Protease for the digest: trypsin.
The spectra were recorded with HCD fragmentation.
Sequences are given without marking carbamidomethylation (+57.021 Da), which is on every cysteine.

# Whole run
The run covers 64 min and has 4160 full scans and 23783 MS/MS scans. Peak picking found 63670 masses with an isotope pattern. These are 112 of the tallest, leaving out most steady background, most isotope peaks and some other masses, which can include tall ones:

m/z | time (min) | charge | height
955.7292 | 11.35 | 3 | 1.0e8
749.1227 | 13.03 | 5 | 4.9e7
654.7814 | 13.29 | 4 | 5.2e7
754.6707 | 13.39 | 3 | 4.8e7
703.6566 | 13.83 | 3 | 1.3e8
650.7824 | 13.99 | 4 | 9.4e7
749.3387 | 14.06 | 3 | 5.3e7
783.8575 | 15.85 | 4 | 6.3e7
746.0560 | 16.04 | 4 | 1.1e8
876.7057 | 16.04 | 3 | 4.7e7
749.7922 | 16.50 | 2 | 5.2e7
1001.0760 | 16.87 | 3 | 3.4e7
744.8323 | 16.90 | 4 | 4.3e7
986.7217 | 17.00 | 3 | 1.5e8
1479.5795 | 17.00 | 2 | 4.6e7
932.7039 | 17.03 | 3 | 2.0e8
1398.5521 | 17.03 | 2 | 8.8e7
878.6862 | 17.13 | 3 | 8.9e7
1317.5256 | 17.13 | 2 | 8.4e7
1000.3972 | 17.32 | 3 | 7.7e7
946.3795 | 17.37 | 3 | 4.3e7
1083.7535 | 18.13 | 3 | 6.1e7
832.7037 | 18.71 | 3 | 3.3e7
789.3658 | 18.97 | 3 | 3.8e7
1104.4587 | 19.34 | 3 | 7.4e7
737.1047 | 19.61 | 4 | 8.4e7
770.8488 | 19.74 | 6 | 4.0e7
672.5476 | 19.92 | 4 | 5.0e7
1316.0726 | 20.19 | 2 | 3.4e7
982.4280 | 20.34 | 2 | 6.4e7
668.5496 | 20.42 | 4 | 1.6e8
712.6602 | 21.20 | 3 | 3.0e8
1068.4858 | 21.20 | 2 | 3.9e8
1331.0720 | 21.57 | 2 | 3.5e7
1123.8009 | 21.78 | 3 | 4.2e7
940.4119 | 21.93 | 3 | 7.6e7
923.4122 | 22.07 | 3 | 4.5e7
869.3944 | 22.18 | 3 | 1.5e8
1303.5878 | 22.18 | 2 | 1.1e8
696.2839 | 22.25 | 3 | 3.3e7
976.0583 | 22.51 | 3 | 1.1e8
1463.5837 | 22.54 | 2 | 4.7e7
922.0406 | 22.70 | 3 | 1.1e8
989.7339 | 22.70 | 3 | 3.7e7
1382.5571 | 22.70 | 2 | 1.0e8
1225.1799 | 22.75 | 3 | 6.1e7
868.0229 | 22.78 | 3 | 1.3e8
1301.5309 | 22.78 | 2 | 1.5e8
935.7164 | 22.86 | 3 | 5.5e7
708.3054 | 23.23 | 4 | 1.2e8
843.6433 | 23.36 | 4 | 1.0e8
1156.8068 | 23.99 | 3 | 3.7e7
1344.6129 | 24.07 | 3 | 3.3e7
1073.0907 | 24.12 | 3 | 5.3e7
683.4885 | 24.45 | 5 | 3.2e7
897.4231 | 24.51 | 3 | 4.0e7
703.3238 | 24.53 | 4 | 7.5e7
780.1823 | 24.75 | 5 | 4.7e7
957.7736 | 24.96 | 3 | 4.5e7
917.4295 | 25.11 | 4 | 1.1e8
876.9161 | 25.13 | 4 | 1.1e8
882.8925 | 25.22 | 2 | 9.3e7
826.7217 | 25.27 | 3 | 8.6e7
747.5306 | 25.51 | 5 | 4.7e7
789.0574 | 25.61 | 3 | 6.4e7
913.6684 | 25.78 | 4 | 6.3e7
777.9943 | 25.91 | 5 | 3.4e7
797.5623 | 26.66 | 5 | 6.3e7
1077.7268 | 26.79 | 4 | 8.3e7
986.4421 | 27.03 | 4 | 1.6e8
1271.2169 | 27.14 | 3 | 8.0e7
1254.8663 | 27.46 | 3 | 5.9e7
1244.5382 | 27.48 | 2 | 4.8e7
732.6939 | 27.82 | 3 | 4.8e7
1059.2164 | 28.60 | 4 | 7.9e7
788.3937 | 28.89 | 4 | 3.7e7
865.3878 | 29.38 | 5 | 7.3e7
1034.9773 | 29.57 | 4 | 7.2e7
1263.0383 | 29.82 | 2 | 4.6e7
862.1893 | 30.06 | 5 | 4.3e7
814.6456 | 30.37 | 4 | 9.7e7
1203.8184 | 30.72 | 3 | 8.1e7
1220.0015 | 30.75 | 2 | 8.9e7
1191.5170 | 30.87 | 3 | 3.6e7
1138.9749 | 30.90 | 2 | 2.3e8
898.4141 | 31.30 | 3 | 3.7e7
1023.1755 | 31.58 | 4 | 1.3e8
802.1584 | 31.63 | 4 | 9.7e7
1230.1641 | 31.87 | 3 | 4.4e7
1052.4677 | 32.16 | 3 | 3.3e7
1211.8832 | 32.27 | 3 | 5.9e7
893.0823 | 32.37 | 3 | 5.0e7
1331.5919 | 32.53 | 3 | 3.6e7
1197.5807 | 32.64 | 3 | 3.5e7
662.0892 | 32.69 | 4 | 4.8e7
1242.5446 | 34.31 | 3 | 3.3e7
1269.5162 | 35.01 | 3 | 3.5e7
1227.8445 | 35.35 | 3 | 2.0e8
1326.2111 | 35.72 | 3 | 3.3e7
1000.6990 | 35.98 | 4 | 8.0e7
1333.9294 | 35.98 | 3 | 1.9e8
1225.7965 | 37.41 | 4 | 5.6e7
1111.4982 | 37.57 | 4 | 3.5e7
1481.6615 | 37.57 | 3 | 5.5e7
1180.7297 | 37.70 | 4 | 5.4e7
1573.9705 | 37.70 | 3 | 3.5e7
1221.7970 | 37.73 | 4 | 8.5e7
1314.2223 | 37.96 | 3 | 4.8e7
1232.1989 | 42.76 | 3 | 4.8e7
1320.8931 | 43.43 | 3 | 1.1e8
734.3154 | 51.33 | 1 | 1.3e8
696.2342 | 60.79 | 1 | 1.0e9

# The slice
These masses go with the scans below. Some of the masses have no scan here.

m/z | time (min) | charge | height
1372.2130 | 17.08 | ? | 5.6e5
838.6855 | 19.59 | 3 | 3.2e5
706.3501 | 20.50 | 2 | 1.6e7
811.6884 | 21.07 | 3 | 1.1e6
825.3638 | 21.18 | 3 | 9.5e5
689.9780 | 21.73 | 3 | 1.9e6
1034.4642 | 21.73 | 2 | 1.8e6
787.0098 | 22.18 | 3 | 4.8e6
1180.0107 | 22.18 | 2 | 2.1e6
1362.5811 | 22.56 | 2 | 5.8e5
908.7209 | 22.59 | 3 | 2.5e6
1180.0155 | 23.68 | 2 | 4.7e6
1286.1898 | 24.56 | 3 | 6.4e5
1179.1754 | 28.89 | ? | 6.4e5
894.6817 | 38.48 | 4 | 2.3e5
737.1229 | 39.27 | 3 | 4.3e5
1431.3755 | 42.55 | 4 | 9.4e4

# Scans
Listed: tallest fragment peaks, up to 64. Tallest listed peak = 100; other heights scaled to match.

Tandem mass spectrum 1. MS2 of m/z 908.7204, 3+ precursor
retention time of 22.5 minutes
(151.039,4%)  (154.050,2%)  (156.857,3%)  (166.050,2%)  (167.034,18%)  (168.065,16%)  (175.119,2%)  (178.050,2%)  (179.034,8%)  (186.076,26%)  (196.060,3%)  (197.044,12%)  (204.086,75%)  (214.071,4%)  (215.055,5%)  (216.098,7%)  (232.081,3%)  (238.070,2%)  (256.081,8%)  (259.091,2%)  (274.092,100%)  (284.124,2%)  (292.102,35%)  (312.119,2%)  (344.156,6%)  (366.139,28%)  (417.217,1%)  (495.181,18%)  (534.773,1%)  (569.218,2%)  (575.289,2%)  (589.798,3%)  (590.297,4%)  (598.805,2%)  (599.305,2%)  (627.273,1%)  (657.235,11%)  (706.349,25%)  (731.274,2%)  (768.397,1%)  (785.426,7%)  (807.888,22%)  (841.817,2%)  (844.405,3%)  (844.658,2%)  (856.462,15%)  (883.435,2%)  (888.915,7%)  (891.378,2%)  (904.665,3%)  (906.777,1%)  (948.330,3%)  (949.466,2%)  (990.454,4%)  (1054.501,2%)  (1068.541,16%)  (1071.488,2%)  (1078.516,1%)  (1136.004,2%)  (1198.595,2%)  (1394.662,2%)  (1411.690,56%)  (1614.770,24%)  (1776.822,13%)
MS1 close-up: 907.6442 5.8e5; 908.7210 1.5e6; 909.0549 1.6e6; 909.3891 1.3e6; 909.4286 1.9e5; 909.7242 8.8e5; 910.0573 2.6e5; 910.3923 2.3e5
What each peak is:
* 175.119 = y1 +R
* 417.217 = y4 +GAN
* 575.289 = y6 +GT
* 785.426 = y8 +PL
* 856.462 = y9 +A
* 1068.541 = y11 +PD
* 534.773 = y11^2+
* 598.805 = y12^2+ +Q
* 216.098 = b2 +SQ
* 344.156 = b3 +Q
* 627.273 = b6 +PDA
* 768.397 = y8-NH3
* 589.798 = y12-H2O^2+
* 590.297 = y12-NH3^2+
* 168.065 = oxonium HexNAc-2H2O
* 186.076 = oxonium HexNAc-H2O
* 204.086 = oxonium HexNAc
* 274.092 = oxonium NeuAc-H2O
* 292.102 = oxonium NeuAc
* 366.139 = oxonium HexHexNAc
* 657.235 = oxonium HexHexNAcNeuAc
* 706.349 = Y0^2+
* 807.888 = Y1^2+
* 1411.690 = Y0
* 1614.770 = Y1
* 284.124 = internal-PDA
* 599.305 = y12^2+ iso1
Peptide: SQQPDAPLGTGANR plus O-linked sugar of composition HexNAc2Hex2NeuAc2 (+1312.455 Da), site not determined (confidence 90%)

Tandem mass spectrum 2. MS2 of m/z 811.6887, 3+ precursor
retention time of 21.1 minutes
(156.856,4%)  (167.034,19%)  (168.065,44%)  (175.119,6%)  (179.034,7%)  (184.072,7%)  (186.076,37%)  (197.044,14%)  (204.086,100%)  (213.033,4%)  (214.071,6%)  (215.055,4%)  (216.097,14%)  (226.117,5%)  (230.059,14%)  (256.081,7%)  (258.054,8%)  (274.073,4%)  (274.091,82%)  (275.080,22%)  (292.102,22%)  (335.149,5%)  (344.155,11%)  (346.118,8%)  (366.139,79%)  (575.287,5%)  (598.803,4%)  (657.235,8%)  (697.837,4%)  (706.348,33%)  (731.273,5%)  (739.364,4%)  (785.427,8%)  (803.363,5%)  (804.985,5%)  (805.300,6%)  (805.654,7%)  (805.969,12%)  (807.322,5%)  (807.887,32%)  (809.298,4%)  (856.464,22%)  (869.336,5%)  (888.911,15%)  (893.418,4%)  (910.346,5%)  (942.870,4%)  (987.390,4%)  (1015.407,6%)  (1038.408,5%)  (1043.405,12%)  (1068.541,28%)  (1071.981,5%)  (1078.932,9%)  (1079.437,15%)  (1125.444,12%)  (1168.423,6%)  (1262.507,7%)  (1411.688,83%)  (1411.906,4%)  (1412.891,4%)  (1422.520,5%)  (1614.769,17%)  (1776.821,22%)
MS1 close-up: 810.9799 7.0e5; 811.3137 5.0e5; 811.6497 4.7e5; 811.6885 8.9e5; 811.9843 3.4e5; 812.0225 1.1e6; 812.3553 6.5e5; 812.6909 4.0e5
What each peak is:
* 175.119 = y1 +R
* 575.287 = y6
* 785.427 = y8 +PL
* 856.464 = y9 +A
* 1068.541 = y11 +PD
* 598.803 = y12^2+ +Q
* 216.097 = b2 +SQ
* 344.155 = b3 +Q
* 168.065 = oxonium HexNAc-2H2O
* 186.076 = oxonium HexNAc-H2O
* 204.086 = oxonium HexNAc
* 274.091 = oxonium NeuAc-H2O
* 292.102 = oxonium NeuAc
* 366.139 = oxonium HexHexNAc
* 657.235 = oxonium HexHexNAcNeuAc
* 706.348 = Y0^2+
* 807.887 = Y1^2+
* 1411.688 = Y0
* 1614.769 = Y1
* 226.117 = internal-QP
Peptide: SQQPDAPLGTGANR, carrying O-linked sugar of composition HexNAc2Hex2NeuAc1 (+1021.360 Da) at an undetermined site (confidence 90%)

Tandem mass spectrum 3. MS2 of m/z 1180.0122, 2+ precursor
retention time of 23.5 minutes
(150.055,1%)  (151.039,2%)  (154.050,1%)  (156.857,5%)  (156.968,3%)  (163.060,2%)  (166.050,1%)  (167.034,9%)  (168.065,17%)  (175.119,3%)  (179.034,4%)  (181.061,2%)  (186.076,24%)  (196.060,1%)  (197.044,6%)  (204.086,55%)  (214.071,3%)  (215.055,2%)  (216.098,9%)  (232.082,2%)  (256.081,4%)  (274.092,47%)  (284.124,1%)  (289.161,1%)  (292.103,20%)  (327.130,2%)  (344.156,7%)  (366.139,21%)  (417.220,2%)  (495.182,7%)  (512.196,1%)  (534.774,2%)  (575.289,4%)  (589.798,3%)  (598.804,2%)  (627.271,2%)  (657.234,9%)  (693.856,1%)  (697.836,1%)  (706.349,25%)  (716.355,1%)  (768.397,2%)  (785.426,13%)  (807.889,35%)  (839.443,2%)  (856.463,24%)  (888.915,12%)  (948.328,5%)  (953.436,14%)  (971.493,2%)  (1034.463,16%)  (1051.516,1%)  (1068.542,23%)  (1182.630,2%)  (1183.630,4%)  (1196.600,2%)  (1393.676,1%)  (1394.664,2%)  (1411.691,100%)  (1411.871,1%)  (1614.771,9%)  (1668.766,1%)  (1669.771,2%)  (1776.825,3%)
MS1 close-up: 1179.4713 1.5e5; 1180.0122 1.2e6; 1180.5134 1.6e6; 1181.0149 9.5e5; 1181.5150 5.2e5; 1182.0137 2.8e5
What each peak is:
* 175.119 = y1 +R
* 289.161 = y2 +N
* 417.220 = y4 +GA
* 575.289 = y6 +GT
* 785.426 = y8 +PL
* 856.463 = y9 +A
* 971.493 = y10 +D
* 1068.542 = y11 +P
* 534.774 = y11^2+
* 1196.600 = y12 +Q
* 598.804 = y12^2+
* 216.098 = b2 +SQ
* 344.156 = b3 +Q
* 627.271 = b6 +PDA
* 768.397 = y8-NH3
* 839.443 = y9-NH3
* 1051.516 = y11-NH3
* 589.798 = y12-H2O^2+
* 327.130 = b3-NH3
* 168.065 = oxonium HexNAc-2H2O
* 186.076 = oxonium HexNAc-H2O
* 204.086 = oxonium HexNAc
* 274.092 = oxonium NeuAc-H2O
* 292.103 = oxonium NeuAc
* 366.139 = oxonium HexHexNAc
* 657.234 = oxonium HexHexNAcNeuAc
* 706.349 = Y0^2+
* 807.889 = Y1^2+
* 1411.691 = Y0
* 1614.771 = Y1
* 284.124 = internal-PDA
Peptide: SQQPDAPLGTGANR plus O-linked sugar of composition HexNAc1Hex1NeuAc2 (+947.323 Da), site not determined (confidence 90%)

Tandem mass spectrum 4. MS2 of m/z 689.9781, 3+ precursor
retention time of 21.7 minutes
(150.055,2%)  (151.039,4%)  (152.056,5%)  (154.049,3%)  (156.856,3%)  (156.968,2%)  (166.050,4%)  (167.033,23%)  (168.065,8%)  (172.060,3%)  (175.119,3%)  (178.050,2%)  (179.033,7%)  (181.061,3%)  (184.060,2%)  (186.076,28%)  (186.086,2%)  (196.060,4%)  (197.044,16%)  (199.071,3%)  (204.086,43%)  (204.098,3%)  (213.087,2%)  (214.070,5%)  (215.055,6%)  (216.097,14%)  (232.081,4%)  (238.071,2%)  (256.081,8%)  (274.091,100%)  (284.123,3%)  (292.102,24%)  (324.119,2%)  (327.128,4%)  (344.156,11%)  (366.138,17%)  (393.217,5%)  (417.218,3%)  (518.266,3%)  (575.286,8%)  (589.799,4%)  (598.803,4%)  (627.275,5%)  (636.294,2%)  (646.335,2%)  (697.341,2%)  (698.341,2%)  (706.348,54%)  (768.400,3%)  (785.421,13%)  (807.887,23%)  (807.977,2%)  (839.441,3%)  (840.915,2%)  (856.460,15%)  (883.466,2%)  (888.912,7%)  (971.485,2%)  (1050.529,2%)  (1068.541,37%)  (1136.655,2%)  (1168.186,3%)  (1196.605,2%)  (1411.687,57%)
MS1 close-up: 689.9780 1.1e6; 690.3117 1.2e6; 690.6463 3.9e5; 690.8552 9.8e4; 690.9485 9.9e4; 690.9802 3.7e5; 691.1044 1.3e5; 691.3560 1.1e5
What each peak is:
* 175.119 = y1 +R
* 417.218 = y4 +GAN
* 518.266 = y5 +T
* 575.286 = y6 +G
* 785.421 = y8 +PL
* 393.217 = y8^2+
* 856.460 = y9 +A
* 971.485 = y10 +D
* 1068.541 = y11 +P
* 1196.605 = y12 +Q
* 598.803 = y12^2+
* 216.097 = b2 +SQ
* 344.156 = b3 +Q
* 627.275 = b6 +PDA
* 768.400 = y8-NH3
* 839.441 = y9-NH3
* 1050.529 = y11-H2O
* 589.799 = y12-H2O^2+
* 199.071 = b2-NH3
* 327.128 = b3-NH3
* 168.065 = oxonium HexNAc-2H2O
* 186.076 = oxonium HexNAc-H2O
* 204.086 = oxonium HexNAc
* 274.091 = oxonium NeuAc-H2O
* 292.102 = oxonium NeuAc
* 366.138 = oxonium HexHexNAc
* 706.348 = Y0^2+
* 807.887 = Y1^2+
* 1411.687 = Y0
* 186.086 = internal-AN
* 213.087 = internal-PD
* 284.123 = internal-PDA
Peptide: SQQPDAPLGTGANR plus O-linked sugar of composition HexNAc1Hex1NeuAc1 (+656.228 Da), site not determined (confidence 90%)

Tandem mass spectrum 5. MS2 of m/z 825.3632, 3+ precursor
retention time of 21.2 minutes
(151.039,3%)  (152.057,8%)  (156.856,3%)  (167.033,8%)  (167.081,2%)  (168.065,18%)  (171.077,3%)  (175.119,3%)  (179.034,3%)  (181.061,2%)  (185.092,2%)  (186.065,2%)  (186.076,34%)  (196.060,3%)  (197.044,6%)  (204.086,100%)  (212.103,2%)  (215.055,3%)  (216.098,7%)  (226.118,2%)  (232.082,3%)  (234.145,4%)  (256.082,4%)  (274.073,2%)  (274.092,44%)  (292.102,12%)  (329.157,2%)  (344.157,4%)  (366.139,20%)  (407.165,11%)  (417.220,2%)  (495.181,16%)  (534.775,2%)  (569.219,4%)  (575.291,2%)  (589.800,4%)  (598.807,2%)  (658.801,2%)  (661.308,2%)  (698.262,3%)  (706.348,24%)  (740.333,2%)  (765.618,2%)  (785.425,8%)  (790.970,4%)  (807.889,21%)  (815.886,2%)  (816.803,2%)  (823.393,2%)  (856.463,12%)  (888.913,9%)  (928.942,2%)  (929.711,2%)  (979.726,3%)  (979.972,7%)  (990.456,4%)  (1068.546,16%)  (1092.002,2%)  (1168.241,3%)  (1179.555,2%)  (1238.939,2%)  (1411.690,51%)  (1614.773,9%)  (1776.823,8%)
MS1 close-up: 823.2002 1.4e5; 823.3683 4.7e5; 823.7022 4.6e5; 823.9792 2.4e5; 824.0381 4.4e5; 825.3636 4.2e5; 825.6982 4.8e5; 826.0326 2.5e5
What each peak is:
* 175.119 = y1 +R
* 417.220 = y4 +GAN
* 575.291 = y6 +GT
* 785.425 = y8 +PL
* 856.463 = y9 +A
* 1068.546 = y11 +PD
* 534.775 = y11^2+
* 598.807 = y12^2+ +Q
* 216.098 = b2 +SQ
* 344.157 = b3 +Q
* 589.800 = y12-H2O^2+
* 168.065 = oxonium HexNAc-2H2O
* 186.076 = oxonium HexNAc-H2O
* 204.086 = oxonium HexNAc
* 274.092 = oxonium NeuAc-H2O
* 292.102 = oxonium NeuAc
* 366.139 = oxonium HexHexNAc
* 706.348 = Y0^2+
* 807.889 = Y1^2+
* 1411.690 = Y0
* 1614.773 = Y1
* 226.118 = internal-QP
Peptide: SQQPDAPLGTGANR and O-linked sugar of composition HexNAc3Hex1NeuAc1 (+1062.386 Da), position not fixed by the fragments (confidence 90%)

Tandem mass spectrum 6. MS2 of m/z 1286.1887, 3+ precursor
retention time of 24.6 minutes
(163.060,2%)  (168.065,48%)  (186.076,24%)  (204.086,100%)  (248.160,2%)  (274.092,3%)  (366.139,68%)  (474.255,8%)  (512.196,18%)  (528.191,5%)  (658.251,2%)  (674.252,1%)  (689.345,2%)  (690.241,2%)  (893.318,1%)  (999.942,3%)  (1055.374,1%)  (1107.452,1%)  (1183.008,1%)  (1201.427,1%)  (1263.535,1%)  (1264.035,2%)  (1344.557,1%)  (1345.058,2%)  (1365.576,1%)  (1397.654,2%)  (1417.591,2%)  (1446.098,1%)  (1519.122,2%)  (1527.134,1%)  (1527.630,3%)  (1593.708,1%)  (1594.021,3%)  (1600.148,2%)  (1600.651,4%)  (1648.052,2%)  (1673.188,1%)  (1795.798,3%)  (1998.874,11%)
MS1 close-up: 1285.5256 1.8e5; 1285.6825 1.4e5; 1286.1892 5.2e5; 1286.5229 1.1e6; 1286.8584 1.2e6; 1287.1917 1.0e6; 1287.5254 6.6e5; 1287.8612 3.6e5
What each peak is:
* 248.160 = y2 +TK
* 474.255 = y4 +PE
* 689.345 = y6 +SQ
* 1107.452 = b10
* 168.065 = oxonium HexNAc-2H2O
* 186.076 = oxonium HexNAc-H2O
* 204.086 = oxonium HexNAc
* 366.139 = oxonium HexHexNAc
* 512.196 = oxonium HexHexNAcFuc
* 528.191 = oxonium Hex2HexNAc
* 999.942 = Y1^2+
* 1263.535 = Y4^2+
* 1344.557 = Y5^2+
* 1795.798 = Y0
* 1998.874 = Y1
* 1264.035 = Y4^2+ iso1
* 1345.058 = Y5^2+ iso1
Peptide: DLDTDFTNNASQPETK, glycosylated (about 2061 Da of glycan, composition uncertain) (confidence 90%)

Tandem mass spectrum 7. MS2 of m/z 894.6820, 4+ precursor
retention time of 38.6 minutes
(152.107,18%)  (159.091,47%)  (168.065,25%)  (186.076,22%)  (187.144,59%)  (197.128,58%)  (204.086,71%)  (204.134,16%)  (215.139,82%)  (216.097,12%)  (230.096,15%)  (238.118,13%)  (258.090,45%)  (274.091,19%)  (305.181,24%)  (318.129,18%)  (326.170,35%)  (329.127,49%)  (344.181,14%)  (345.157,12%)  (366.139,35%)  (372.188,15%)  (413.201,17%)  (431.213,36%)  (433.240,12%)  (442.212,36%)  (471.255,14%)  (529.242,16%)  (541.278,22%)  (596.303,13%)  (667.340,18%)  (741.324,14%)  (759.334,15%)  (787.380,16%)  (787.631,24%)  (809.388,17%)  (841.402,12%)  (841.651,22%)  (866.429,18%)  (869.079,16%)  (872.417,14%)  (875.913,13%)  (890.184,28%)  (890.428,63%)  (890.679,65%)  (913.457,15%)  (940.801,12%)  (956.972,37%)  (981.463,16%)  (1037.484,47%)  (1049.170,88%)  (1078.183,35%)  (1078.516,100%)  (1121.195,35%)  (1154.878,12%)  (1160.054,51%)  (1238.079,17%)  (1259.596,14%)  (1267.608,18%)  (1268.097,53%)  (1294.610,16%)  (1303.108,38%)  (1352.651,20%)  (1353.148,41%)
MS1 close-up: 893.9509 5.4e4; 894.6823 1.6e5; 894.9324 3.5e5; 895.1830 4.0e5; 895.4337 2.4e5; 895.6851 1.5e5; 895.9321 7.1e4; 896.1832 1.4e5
What each peak is:
* 204.134 = y2 +GK
* 305.181 = y3 +T
* 433.240 = y4 +Q
* 596.303 = y5 +Y
* 667.340 = y6 +A
* 866.429 = y8 +AQ
* 913.457 = y16^2+
* 956.972 = y17^2+ +S
* 1078.516 = y19^2+ +GW
* 1160.054 = y20^2+ +Y
* 1267.608 = y22^2+ +SQ
* 1303.108 = y23^2+ +A
* 869.079 = y23^3+
* 1352.651 = y24^2+ +V
* 1049.170 = y28^3+
* 1078.183 = y29^3+ +S
* 1121.195 = y30^3+ +E
* 1154.878 = y31^3+ +T
* 215.139 = b2 +LT
* 344.181 = b3 +E
* 431.213 = b4 +S
* 759.334 = b7 +PCA
* 872.417 = b8 +L
* 1294.610 = y23-NH3^2+
* 197.128 = b2-H2O
* 326.170 = b3-H2O
* 413.201 = b4-H2O
* 741.324 = b7-H2O
* 187.144 = a2
* 890.184 = precursor-H2O^4+
* 890.428 = precursor-NH3^4+
* 216.097 = internal-SQ
* 230.096 = internal-PC-CO
* 258.090 = internal-PC
* 318.129 = internal-TES
* 329.127 = internal-PCA
* 345.157 = internal-CAL
* 442.212 = internal-PCAL
* 541.278 = internal-PCALV
* 159.091 = Imm-W
* 890.679 = precursor-NH3^4+ iso1
* 1353.148 = y24^2+ iso1
Peptide: LTESPCALVASQYGWSGNMERIMKAQAYQTGK (confidence 99%)

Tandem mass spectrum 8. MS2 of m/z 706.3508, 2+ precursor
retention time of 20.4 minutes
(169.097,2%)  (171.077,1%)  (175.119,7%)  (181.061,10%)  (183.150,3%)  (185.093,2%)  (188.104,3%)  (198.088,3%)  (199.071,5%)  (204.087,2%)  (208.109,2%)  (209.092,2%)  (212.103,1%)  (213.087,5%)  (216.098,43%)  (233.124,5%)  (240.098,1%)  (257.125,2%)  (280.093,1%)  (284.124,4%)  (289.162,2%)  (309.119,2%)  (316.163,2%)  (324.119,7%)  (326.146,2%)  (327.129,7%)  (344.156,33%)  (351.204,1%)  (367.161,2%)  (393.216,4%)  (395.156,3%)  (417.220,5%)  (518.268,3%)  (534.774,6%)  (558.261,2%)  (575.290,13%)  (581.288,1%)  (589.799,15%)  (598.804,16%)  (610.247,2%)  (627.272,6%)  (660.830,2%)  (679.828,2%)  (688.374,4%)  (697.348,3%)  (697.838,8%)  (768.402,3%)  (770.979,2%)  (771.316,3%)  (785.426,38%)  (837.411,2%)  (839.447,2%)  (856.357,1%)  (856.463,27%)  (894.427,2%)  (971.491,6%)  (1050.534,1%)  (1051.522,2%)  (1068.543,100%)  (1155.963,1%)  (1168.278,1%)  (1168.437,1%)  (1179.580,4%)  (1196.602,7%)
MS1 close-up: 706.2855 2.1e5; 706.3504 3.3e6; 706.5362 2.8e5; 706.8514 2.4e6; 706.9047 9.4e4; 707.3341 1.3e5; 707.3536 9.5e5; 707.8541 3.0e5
What each peak is:
* 175.119 = y1 +R
* 289.162 = y2 +N
* 417.220 = y4 +GA
* 518.268 = y5 +T
* 575.290 = y6 +G
* 688.374 = y7 +L
* 785.426 = y8 +P
* 393.216 = y8^2+
* 856.463 = y9 +A
* 971.491 = y10 +D
* 1068.543 = y11 +P
* 534.774 = y11^2+
* 1196.602 = y12 +Q
* 598.804 = y12^2+
* 216.098 = b2 +SQ
* 344.156 = b3 +Q
* 627.272 = b6 +PDA
* 837.411 = b8 +PL
* 894.427 = b9 +G
* 558.261 = y6-NH3
* 768.402 = y8-NH3
* 1050.534 = y11-H2O
* 1051.522 = y11-NH3
* 1179.580 = y12-NH3
* 589.799 = y12-H2O^2+
* 198.088 = b2-H2O
* 199.071 = b2-NH3
* 326.146 = b3-H2O
* 327.129 = b3-NH3
* 610.247 = b6-NH3
* 188.104 = a2
* 316.163 = a3
* 697.348 = precursor-H2O^2+
* 697.838 = precursor-NH3^2+
* 169.097 = internal-AP
* 185.093 = internal-PD-CO
* 213.087 = internal-PD
* 257.125 = internal-QQ
* 284.124 = internal-PDA
Peptide: SQQPDAPLGTGANR (confidence 99%)

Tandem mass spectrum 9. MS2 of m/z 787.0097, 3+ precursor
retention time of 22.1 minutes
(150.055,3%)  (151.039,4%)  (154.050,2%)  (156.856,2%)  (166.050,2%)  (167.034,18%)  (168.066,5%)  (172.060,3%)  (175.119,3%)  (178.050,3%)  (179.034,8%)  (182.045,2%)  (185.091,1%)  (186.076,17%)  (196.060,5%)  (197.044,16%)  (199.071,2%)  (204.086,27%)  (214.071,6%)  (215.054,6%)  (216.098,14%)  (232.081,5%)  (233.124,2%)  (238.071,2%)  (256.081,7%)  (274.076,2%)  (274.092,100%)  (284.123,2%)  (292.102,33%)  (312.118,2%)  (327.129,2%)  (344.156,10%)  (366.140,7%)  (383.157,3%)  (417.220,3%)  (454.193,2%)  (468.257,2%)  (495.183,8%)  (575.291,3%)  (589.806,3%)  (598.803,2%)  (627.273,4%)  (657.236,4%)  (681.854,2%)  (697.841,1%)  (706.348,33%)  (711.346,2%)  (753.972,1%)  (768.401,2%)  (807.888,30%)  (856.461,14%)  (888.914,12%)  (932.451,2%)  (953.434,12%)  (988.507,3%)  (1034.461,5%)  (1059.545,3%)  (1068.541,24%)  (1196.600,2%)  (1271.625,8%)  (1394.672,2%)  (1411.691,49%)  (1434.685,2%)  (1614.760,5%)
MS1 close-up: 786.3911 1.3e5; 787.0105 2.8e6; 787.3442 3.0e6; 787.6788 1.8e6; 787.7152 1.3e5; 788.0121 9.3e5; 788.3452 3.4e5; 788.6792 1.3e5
What each peak is:
* 175.119 = y1 +R
* 417.220 = y4 +GAN
* 575.291 = y6 +GT
* 856.461 = y9 +APL
* 1068.541 = y11 +PD
* 1196.600 = y12 +Q
* 598.803 = y12^2+
* 216.098 = b2 +SQ
* 344.156 = b3 +Q
* 627.273 = b6 +PDA
* 768.401 = y8-NH3
* 199.071 = b2-NH3
* 327.129 = b3-NH3
* 168.066 = oxonium HexNAc-2H2O
* 186.076 = oxonium HexNAc-H2O
* 204.086 = oxonium HexNAc
* 274.092 = oxonium NeuAc-H2O
* 292.102 = oxonium NeuAc
* 366.140 = oxonium HexHexNAc
* 657.236 = oxonium HexHexNAcNeuAc
* 706.348 = Y0^2+
* 807.888 = Y1^2+
* 1411.691 = Y0
* 1614.760 = Y1
* 284.123 = internal-PDA
Peptide: SQQPDAPLGTGANR with O-linked sugar of composition HexNAc1Hex1NeuAc2 (+947.323 Da); the site is not settled (confidence 90%)

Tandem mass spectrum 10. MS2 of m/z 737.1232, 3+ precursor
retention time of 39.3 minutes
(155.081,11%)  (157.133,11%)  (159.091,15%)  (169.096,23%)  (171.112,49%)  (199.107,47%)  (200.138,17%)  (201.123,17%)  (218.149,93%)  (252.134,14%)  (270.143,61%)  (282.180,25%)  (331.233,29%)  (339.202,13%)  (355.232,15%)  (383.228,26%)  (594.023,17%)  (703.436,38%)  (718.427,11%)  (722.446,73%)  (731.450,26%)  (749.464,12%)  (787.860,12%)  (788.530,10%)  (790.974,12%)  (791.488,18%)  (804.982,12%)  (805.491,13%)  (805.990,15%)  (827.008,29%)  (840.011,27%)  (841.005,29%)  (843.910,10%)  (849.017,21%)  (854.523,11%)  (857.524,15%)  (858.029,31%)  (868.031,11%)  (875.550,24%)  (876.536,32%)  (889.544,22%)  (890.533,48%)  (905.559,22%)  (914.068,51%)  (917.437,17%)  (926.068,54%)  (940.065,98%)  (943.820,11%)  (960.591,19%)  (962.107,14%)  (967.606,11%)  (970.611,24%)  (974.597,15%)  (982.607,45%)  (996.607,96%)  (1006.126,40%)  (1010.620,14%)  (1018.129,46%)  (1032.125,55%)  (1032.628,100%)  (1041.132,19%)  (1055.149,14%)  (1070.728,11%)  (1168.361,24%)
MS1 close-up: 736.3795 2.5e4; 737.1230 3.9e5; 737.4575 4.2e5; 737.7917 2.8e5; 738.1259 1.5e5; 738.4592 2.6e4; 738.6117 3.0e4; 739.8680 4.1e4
What each peak is:
* 218.149 = y2 +AK
* 331.233 = y3 +L
* 857.524 = y15^2+
* 914.068 = y16^2+ +I
* 970.611 = y17^2+ +L
* 1006.126 = y18^2+ +A
* 703.436 = y19^3+ +P
* 199.107 = b2 +TP
* 270.143 = b3 +A
* 383.228 = b4 +L
* 890.533 = b16^2+
* 940.065 = b17^2+ +V
* 996.607 = b18^2+ +L
* 1032.125 = b19^2+ +A
* 200.138 = y2-H2O
* 201.123 = y2-NH3
* 849.017 = y15-NH3^2+
* 905.559 = y16-NH3^2+
* 252.134 = b3-H2O
* 171.112 = a2
* 355.232 = a4
* 731.450 = precursor-NH3^3+
* 169.096 = internal-PA
* 282.180 = internal-PAL
* 1032.628 = b19^2+ iso1
Peptide: TPALIALRYQLQRGVVVLAK (confidence 90%)

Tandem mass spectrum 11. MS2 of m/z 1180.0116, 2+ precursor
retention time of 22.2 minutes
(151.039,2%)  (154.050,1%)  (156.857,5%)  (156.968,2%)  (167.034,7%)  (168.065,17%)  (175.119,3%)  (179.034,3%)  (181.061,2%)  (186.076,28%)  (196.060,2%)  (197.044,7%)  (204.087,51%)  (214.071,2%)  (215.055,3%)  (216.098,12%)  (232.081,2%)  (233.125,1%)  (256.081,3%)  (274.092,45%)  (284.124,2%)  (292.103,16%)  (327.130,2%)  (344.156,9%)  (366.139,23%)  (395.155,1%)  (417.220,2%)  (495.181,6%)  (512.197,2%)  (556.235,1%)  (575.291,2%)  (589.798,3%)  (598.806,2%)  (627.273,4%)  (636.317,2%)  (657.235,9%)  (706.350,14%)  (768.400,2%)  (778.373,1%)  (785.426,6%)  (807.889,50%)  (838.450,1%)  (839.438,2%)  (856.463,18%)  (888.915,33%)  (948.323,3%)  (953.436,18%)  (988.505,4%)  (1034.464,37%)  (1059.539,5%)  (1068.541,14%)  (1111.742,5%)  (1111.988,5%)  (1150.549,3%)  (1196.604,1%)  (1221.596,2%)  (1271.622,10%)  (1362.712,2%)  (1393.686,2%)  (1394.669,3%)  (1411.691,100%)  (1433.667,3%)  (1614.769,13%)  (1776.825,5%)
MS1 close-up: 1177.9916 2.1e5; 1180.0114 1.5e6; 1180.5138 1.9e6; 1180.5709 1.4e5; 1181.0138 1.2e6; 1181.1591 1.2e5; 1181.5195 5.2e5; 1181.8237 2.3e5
What each peak is:
* 175.119 = y1 +R
* 417.220 = y4 +GAN
* 575.291 = y6 +GT
* 785.426 = y8 +PL
* 856.463 = y9 +A
* 1068.541 = y11 +PD
* 1196.604 = y12 +Q
* 598.806 = y12^2+
* 216.098 = b2 +SQ
* 344.156 = b3 +Q
* 556.235 = b5 +PD
* 627.273 = b6 +A
* 768.400 = y8-NH3
* 838.450 = y9-H2O
* 839.438 = y9-NH3
* 589.798 = y12-H2O^2+
* 327.130 = b3-NH3
* 168.065 = oxonium HexNAc-2H2O
* 186.076 = oxonium HexNAc-H2O
* 204.087 = oxonium HexNAc
* 274.092 = oxonium NeuAc-H2O
* 292.103 = oxonium NeuAc
* 366.139 = oxonium HexHexNAc
* 657.235 = oxonium HexHexNAcNeuAc
* 706.350 = Y0^2+
* 807.889 = Y1^2+
* 1411.691 = Y0
* 1614.769 = Y1
* 284.124 = internal-PDA
Peptide: SQQPDAPLGTGANR + O-linked sugar of composition HexNAc1Hex1NeuAc2 (+947.323 Da) (site open) (confidence 90%)

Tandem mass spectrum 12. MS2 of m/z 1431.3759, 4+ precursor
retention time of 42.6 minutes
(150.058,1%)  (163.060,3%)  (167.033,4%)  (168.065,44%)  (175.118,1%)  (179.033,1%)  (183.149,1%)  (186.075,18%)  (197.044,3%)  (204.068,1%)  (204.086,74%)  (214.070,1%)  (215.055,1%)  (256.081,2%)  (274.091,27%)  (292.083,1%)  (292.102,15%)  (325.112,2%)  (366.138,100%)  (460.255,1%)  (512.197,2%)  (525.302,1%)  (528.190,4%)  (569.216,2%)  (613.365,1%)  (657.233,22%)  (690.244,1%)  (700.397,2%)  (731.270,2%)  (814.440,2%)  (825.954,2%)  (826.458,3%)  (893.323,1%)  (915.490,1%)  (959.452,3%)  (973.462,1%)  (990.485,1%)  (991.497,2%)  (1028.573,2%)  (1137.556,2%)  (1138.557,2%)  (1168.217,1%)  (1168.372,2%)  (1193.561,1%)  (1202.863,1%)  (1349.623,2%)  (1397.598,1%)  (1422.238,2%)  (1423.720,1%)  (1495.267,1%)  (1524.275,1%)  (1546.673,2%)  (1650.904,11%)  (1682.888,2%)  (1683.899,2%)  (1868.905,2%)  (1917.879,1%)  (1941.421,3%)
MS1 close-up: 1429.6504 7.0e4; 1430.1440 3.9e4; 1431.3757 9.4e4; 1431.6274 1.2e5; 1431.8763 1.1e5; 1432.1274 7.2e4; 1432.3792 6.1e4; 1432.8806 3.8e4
What each peak is:
* 175.118 = y1 +R
* 613.365 = y5
* 700.397 = y6 +S
* 814.440 = y7 +N
* 915.490 = y8 +T
* 1028.573 = y9 +L
* 1650.904 = y15
* 825.954 = y15^2+
* 990.485 = b9
* 973.462 = b9-NH3
* 168.065 = oxonium HexNAc-2H2O
* 186.075 = oxonium HexNAc-H2O
* 204.086 = oxonium HexNAc
* 274.091 = oxonium NeuAc-H2O
* 292.102 = oxonium NeuAc
* 366.138 = oxonium HexHexNAc
* 512.197 = oxonium HexHexNAcFuc
* 528.190 = oxonium Hex2HexNAc
* 657.233 = oxonium HexHexNAcNeuAc
* 1422.238 = Y1^2+
* 1495.267 = Y1+Fuc^2+
* 525.302 = internal-PITNV
* 826.458 = y15^2+ iso1
* 991.497 = b9 iso1
Peptide: SN(HexNAc6Hex7Fuc1NeuAc2)YTPITNVPPEVTVLTNSPVELR selected as M+1 (confidence 90%)

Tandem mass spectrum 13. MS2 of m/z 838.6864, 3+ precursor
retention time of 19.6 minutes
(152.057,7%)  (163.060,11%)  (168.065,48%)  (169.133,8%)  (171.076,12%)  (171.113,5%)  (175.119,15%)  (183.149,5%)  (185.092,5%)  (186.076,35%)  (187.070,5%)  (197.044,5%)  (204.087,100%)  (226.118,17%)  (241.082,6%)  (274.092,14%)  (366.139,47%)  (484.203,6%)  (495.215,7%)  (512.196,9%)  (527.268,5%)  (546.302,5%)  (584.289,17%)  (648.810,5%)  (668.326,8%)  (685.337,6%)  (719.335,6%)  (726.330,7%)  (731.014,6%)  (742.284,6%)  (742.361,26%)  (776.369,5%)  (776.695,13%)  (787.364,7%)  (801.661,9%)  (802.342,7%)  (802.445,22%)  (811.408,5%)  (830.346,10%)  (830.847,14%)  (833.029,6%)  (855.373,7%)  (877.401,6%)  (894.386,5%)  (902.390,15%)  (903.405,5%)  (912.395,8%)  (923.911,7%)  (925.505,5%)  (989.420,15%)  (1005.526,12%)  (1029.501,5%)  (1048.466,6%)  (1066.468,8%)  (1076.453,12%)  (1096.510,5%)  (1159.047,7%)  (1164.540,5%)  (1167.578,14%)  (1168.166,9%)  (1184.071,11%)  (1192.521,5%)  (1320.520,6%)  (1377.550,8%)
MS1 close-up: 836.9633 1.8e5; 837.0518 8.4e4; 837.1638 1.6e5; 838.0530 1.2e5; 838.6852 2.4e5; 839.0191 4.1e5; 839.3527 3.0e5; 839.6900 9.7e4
What each peak is:
* 175.119 = y1 +R
* 527.268 = y5
* 584.289 = y6 +G
* 685.337 = y7 +T
* 742.361 = y8 +G
* 902.390 = y9 +C
* 989.420 = y10 +S
* 495.215 = y10^2+
* 1076.453 = y11 +S
* 1320.520 = y13 +DE
* 1377.550 = y14 +G
* 830.346 = y18^2+
* 726.330 = b6
* 855.373 = b7 +E
* 912.395 = b8 +G
* 1066.468 = b10 +PG
* 894.386 = b8-H2O
* 1048.466 = b10-H2O
* 183.149 = a2
* 226.118 = internal-PGA
* 484.203 = internal-PQEE
* 742.284 = internal-PQEEEE
* 830.847 = y18^2+ iso1
Peptide: LPQEEEEGPGAGDESSCGTGGGTHR (confidence 99%)

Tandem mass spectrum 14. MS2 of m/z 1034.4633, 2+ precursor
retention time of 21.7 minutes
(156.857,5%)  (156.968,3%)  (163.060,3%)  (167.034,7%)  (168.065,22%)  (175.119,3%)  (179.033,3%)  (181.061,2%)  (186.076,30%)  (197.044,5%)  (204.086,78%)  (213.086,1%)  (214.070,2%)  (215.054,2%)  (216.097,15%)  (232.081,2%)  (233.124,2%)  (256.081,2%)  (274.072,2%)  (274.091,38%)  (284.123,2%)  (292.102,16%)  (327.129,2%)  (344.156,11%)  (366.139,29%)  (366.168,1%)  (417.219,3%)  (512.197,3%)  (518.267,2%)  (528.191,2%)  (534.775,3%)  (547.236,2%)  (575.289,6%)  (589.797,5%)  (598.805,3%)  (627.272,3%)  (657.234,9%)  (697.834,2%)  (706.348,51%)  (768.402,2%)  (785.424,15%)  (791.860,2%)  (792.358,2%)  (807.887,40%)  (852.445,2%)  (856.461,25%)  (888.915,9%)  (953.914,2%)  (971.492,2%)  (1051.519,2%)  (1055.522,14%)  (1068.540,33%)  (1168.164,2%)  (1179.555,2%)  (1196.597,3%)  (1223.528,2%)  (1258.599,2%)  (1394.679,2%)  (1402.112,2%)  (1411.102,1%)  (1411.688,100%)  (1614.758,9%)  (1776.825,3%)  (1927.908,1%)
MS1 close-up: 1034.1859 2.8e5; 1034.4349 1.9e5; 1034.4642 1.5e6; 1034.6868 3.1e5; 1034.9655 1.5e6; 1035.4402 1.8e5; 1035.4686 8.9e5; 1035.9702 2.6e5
What each peak is:
* 175.119 = y1 +R
* 417.219 = y4 +GAN
* 518.267 = y5 +T
* 575.289 = y6 +G
* 785.424 = y8 +PL
* 856.461 = y9 +A
* 971.492 = y10 +D
* 1068.540 = y11 +P
* 534.775 = y11^2+
* 1196.597 = y12 +Q
* 598.805 = y12^2+
* 216.097 = b2 +SQ
* 344.156 = b3 +Q
* 627.272 = b6 +PDA
* 768.402 = y8-NH3
* 1051.519 = y11-NH3
* 589.797 = y12-H2O^2+
* 327.129 = b3-NH3
* 168.065 = oxonium HexNAc-2H2O
* 186.076 = oxonium HexNAc-H2O
* 204.086 = oxonium HexNAc
* 274.091 = oxonium NeuAc-H2O
* 292.102 = oxonium NeuAc
* 366.139 = oxonium HexHexNAc
* 657.234 = oxonium HexHexNAcNeuAc
* 706.348 = Y0^2+
* 807.887 = Y1^2+
* 1411.688 = Y0
* 1614.758 = Y1
* 213.086 = internal-PD
* 284.123 = internal-PDA
Peptide: SQQPDAPLGTGANR with O-linked sugar of composition HexNAc1Hex1NeuAc1 (+656.228 Da) (unlocalised) (confidence 90%)

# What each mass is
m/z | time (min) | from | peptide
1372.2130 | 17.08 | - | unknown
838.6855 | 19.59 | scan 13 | LPQEEEEGPGAGDESSCGTGGGTHR
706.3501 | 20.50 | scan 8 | SQQPDAPLGTGANR
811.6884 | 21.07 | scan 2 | SQQPDAPLGTGANR with O-linked sugar of composition HexNAc2Hex2NeuAc1 (+1021.360 Da); the site is not settled
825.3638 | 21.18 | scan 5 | SQQPDAPLGTGANR, carrying O-linked sugar of composition HexNAc3Hex1NeuAc1 (+1062.386 Da) at an undetermined site
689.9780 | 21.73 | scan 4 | SQQPDAPLGTGANR and O-linked sugar of composition HexNAc1Hex1NeuAc1 (+656.228 Da), position not fixed by the fragments
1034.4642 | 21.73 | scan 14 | SQQPDAPLGTGANR with O-linked sugar of composition HexNAc1Hex1NeuAc1 (+656.228 Da); the site is not settled
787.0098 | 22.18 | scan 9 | SQQPDAPLGTGANR and O-linked sugar of composition HexNAc1Hex1NeuAc2 (+947.323 Da), position not fixed by the fragments
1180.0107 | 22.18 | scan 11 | SQQPDAPLGTGANR plus O-linked sugar of composition HexNAc1Hex1NeuAc2 (+947.323 Da), site not determined
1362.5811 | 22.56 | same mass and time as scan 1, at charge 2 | SQQPDAPLGTGANR and O-linked sugar of composition HexNAc2Hex2NeuAc2 (+1312.455 Da), position not fixed by the fragments
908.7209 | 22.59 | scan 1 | SQQPDAPLGTGANR, carrying O-linked sugar of composition HexNAc2Hex2NeuAc2 (+1312.455 Da) at an undetermined site
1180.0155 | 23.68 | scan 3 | SQQPDAPLGTGANR with O-linked sugar of composition HexNAc1Hex1NeuAc2 (+947.323 Da); the site is not settled
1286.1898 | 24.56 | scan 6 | DLDTDFTNNASQPETK, glycosylated (about 2061 Da of glycan, composition uncertain)
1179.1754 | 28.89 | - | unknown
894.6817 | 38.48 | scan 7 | LTESPCALVASQYGWSGNMERIMKAQAYQTGK
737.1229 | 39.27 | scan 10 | TPALIALRYQLQRGVVVLAK
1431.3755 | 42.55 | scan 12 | SN(HexNAc6Hex7Fuc1NeuAc2)YTPITNVPPEVTVLTNSPVELR selected as M+1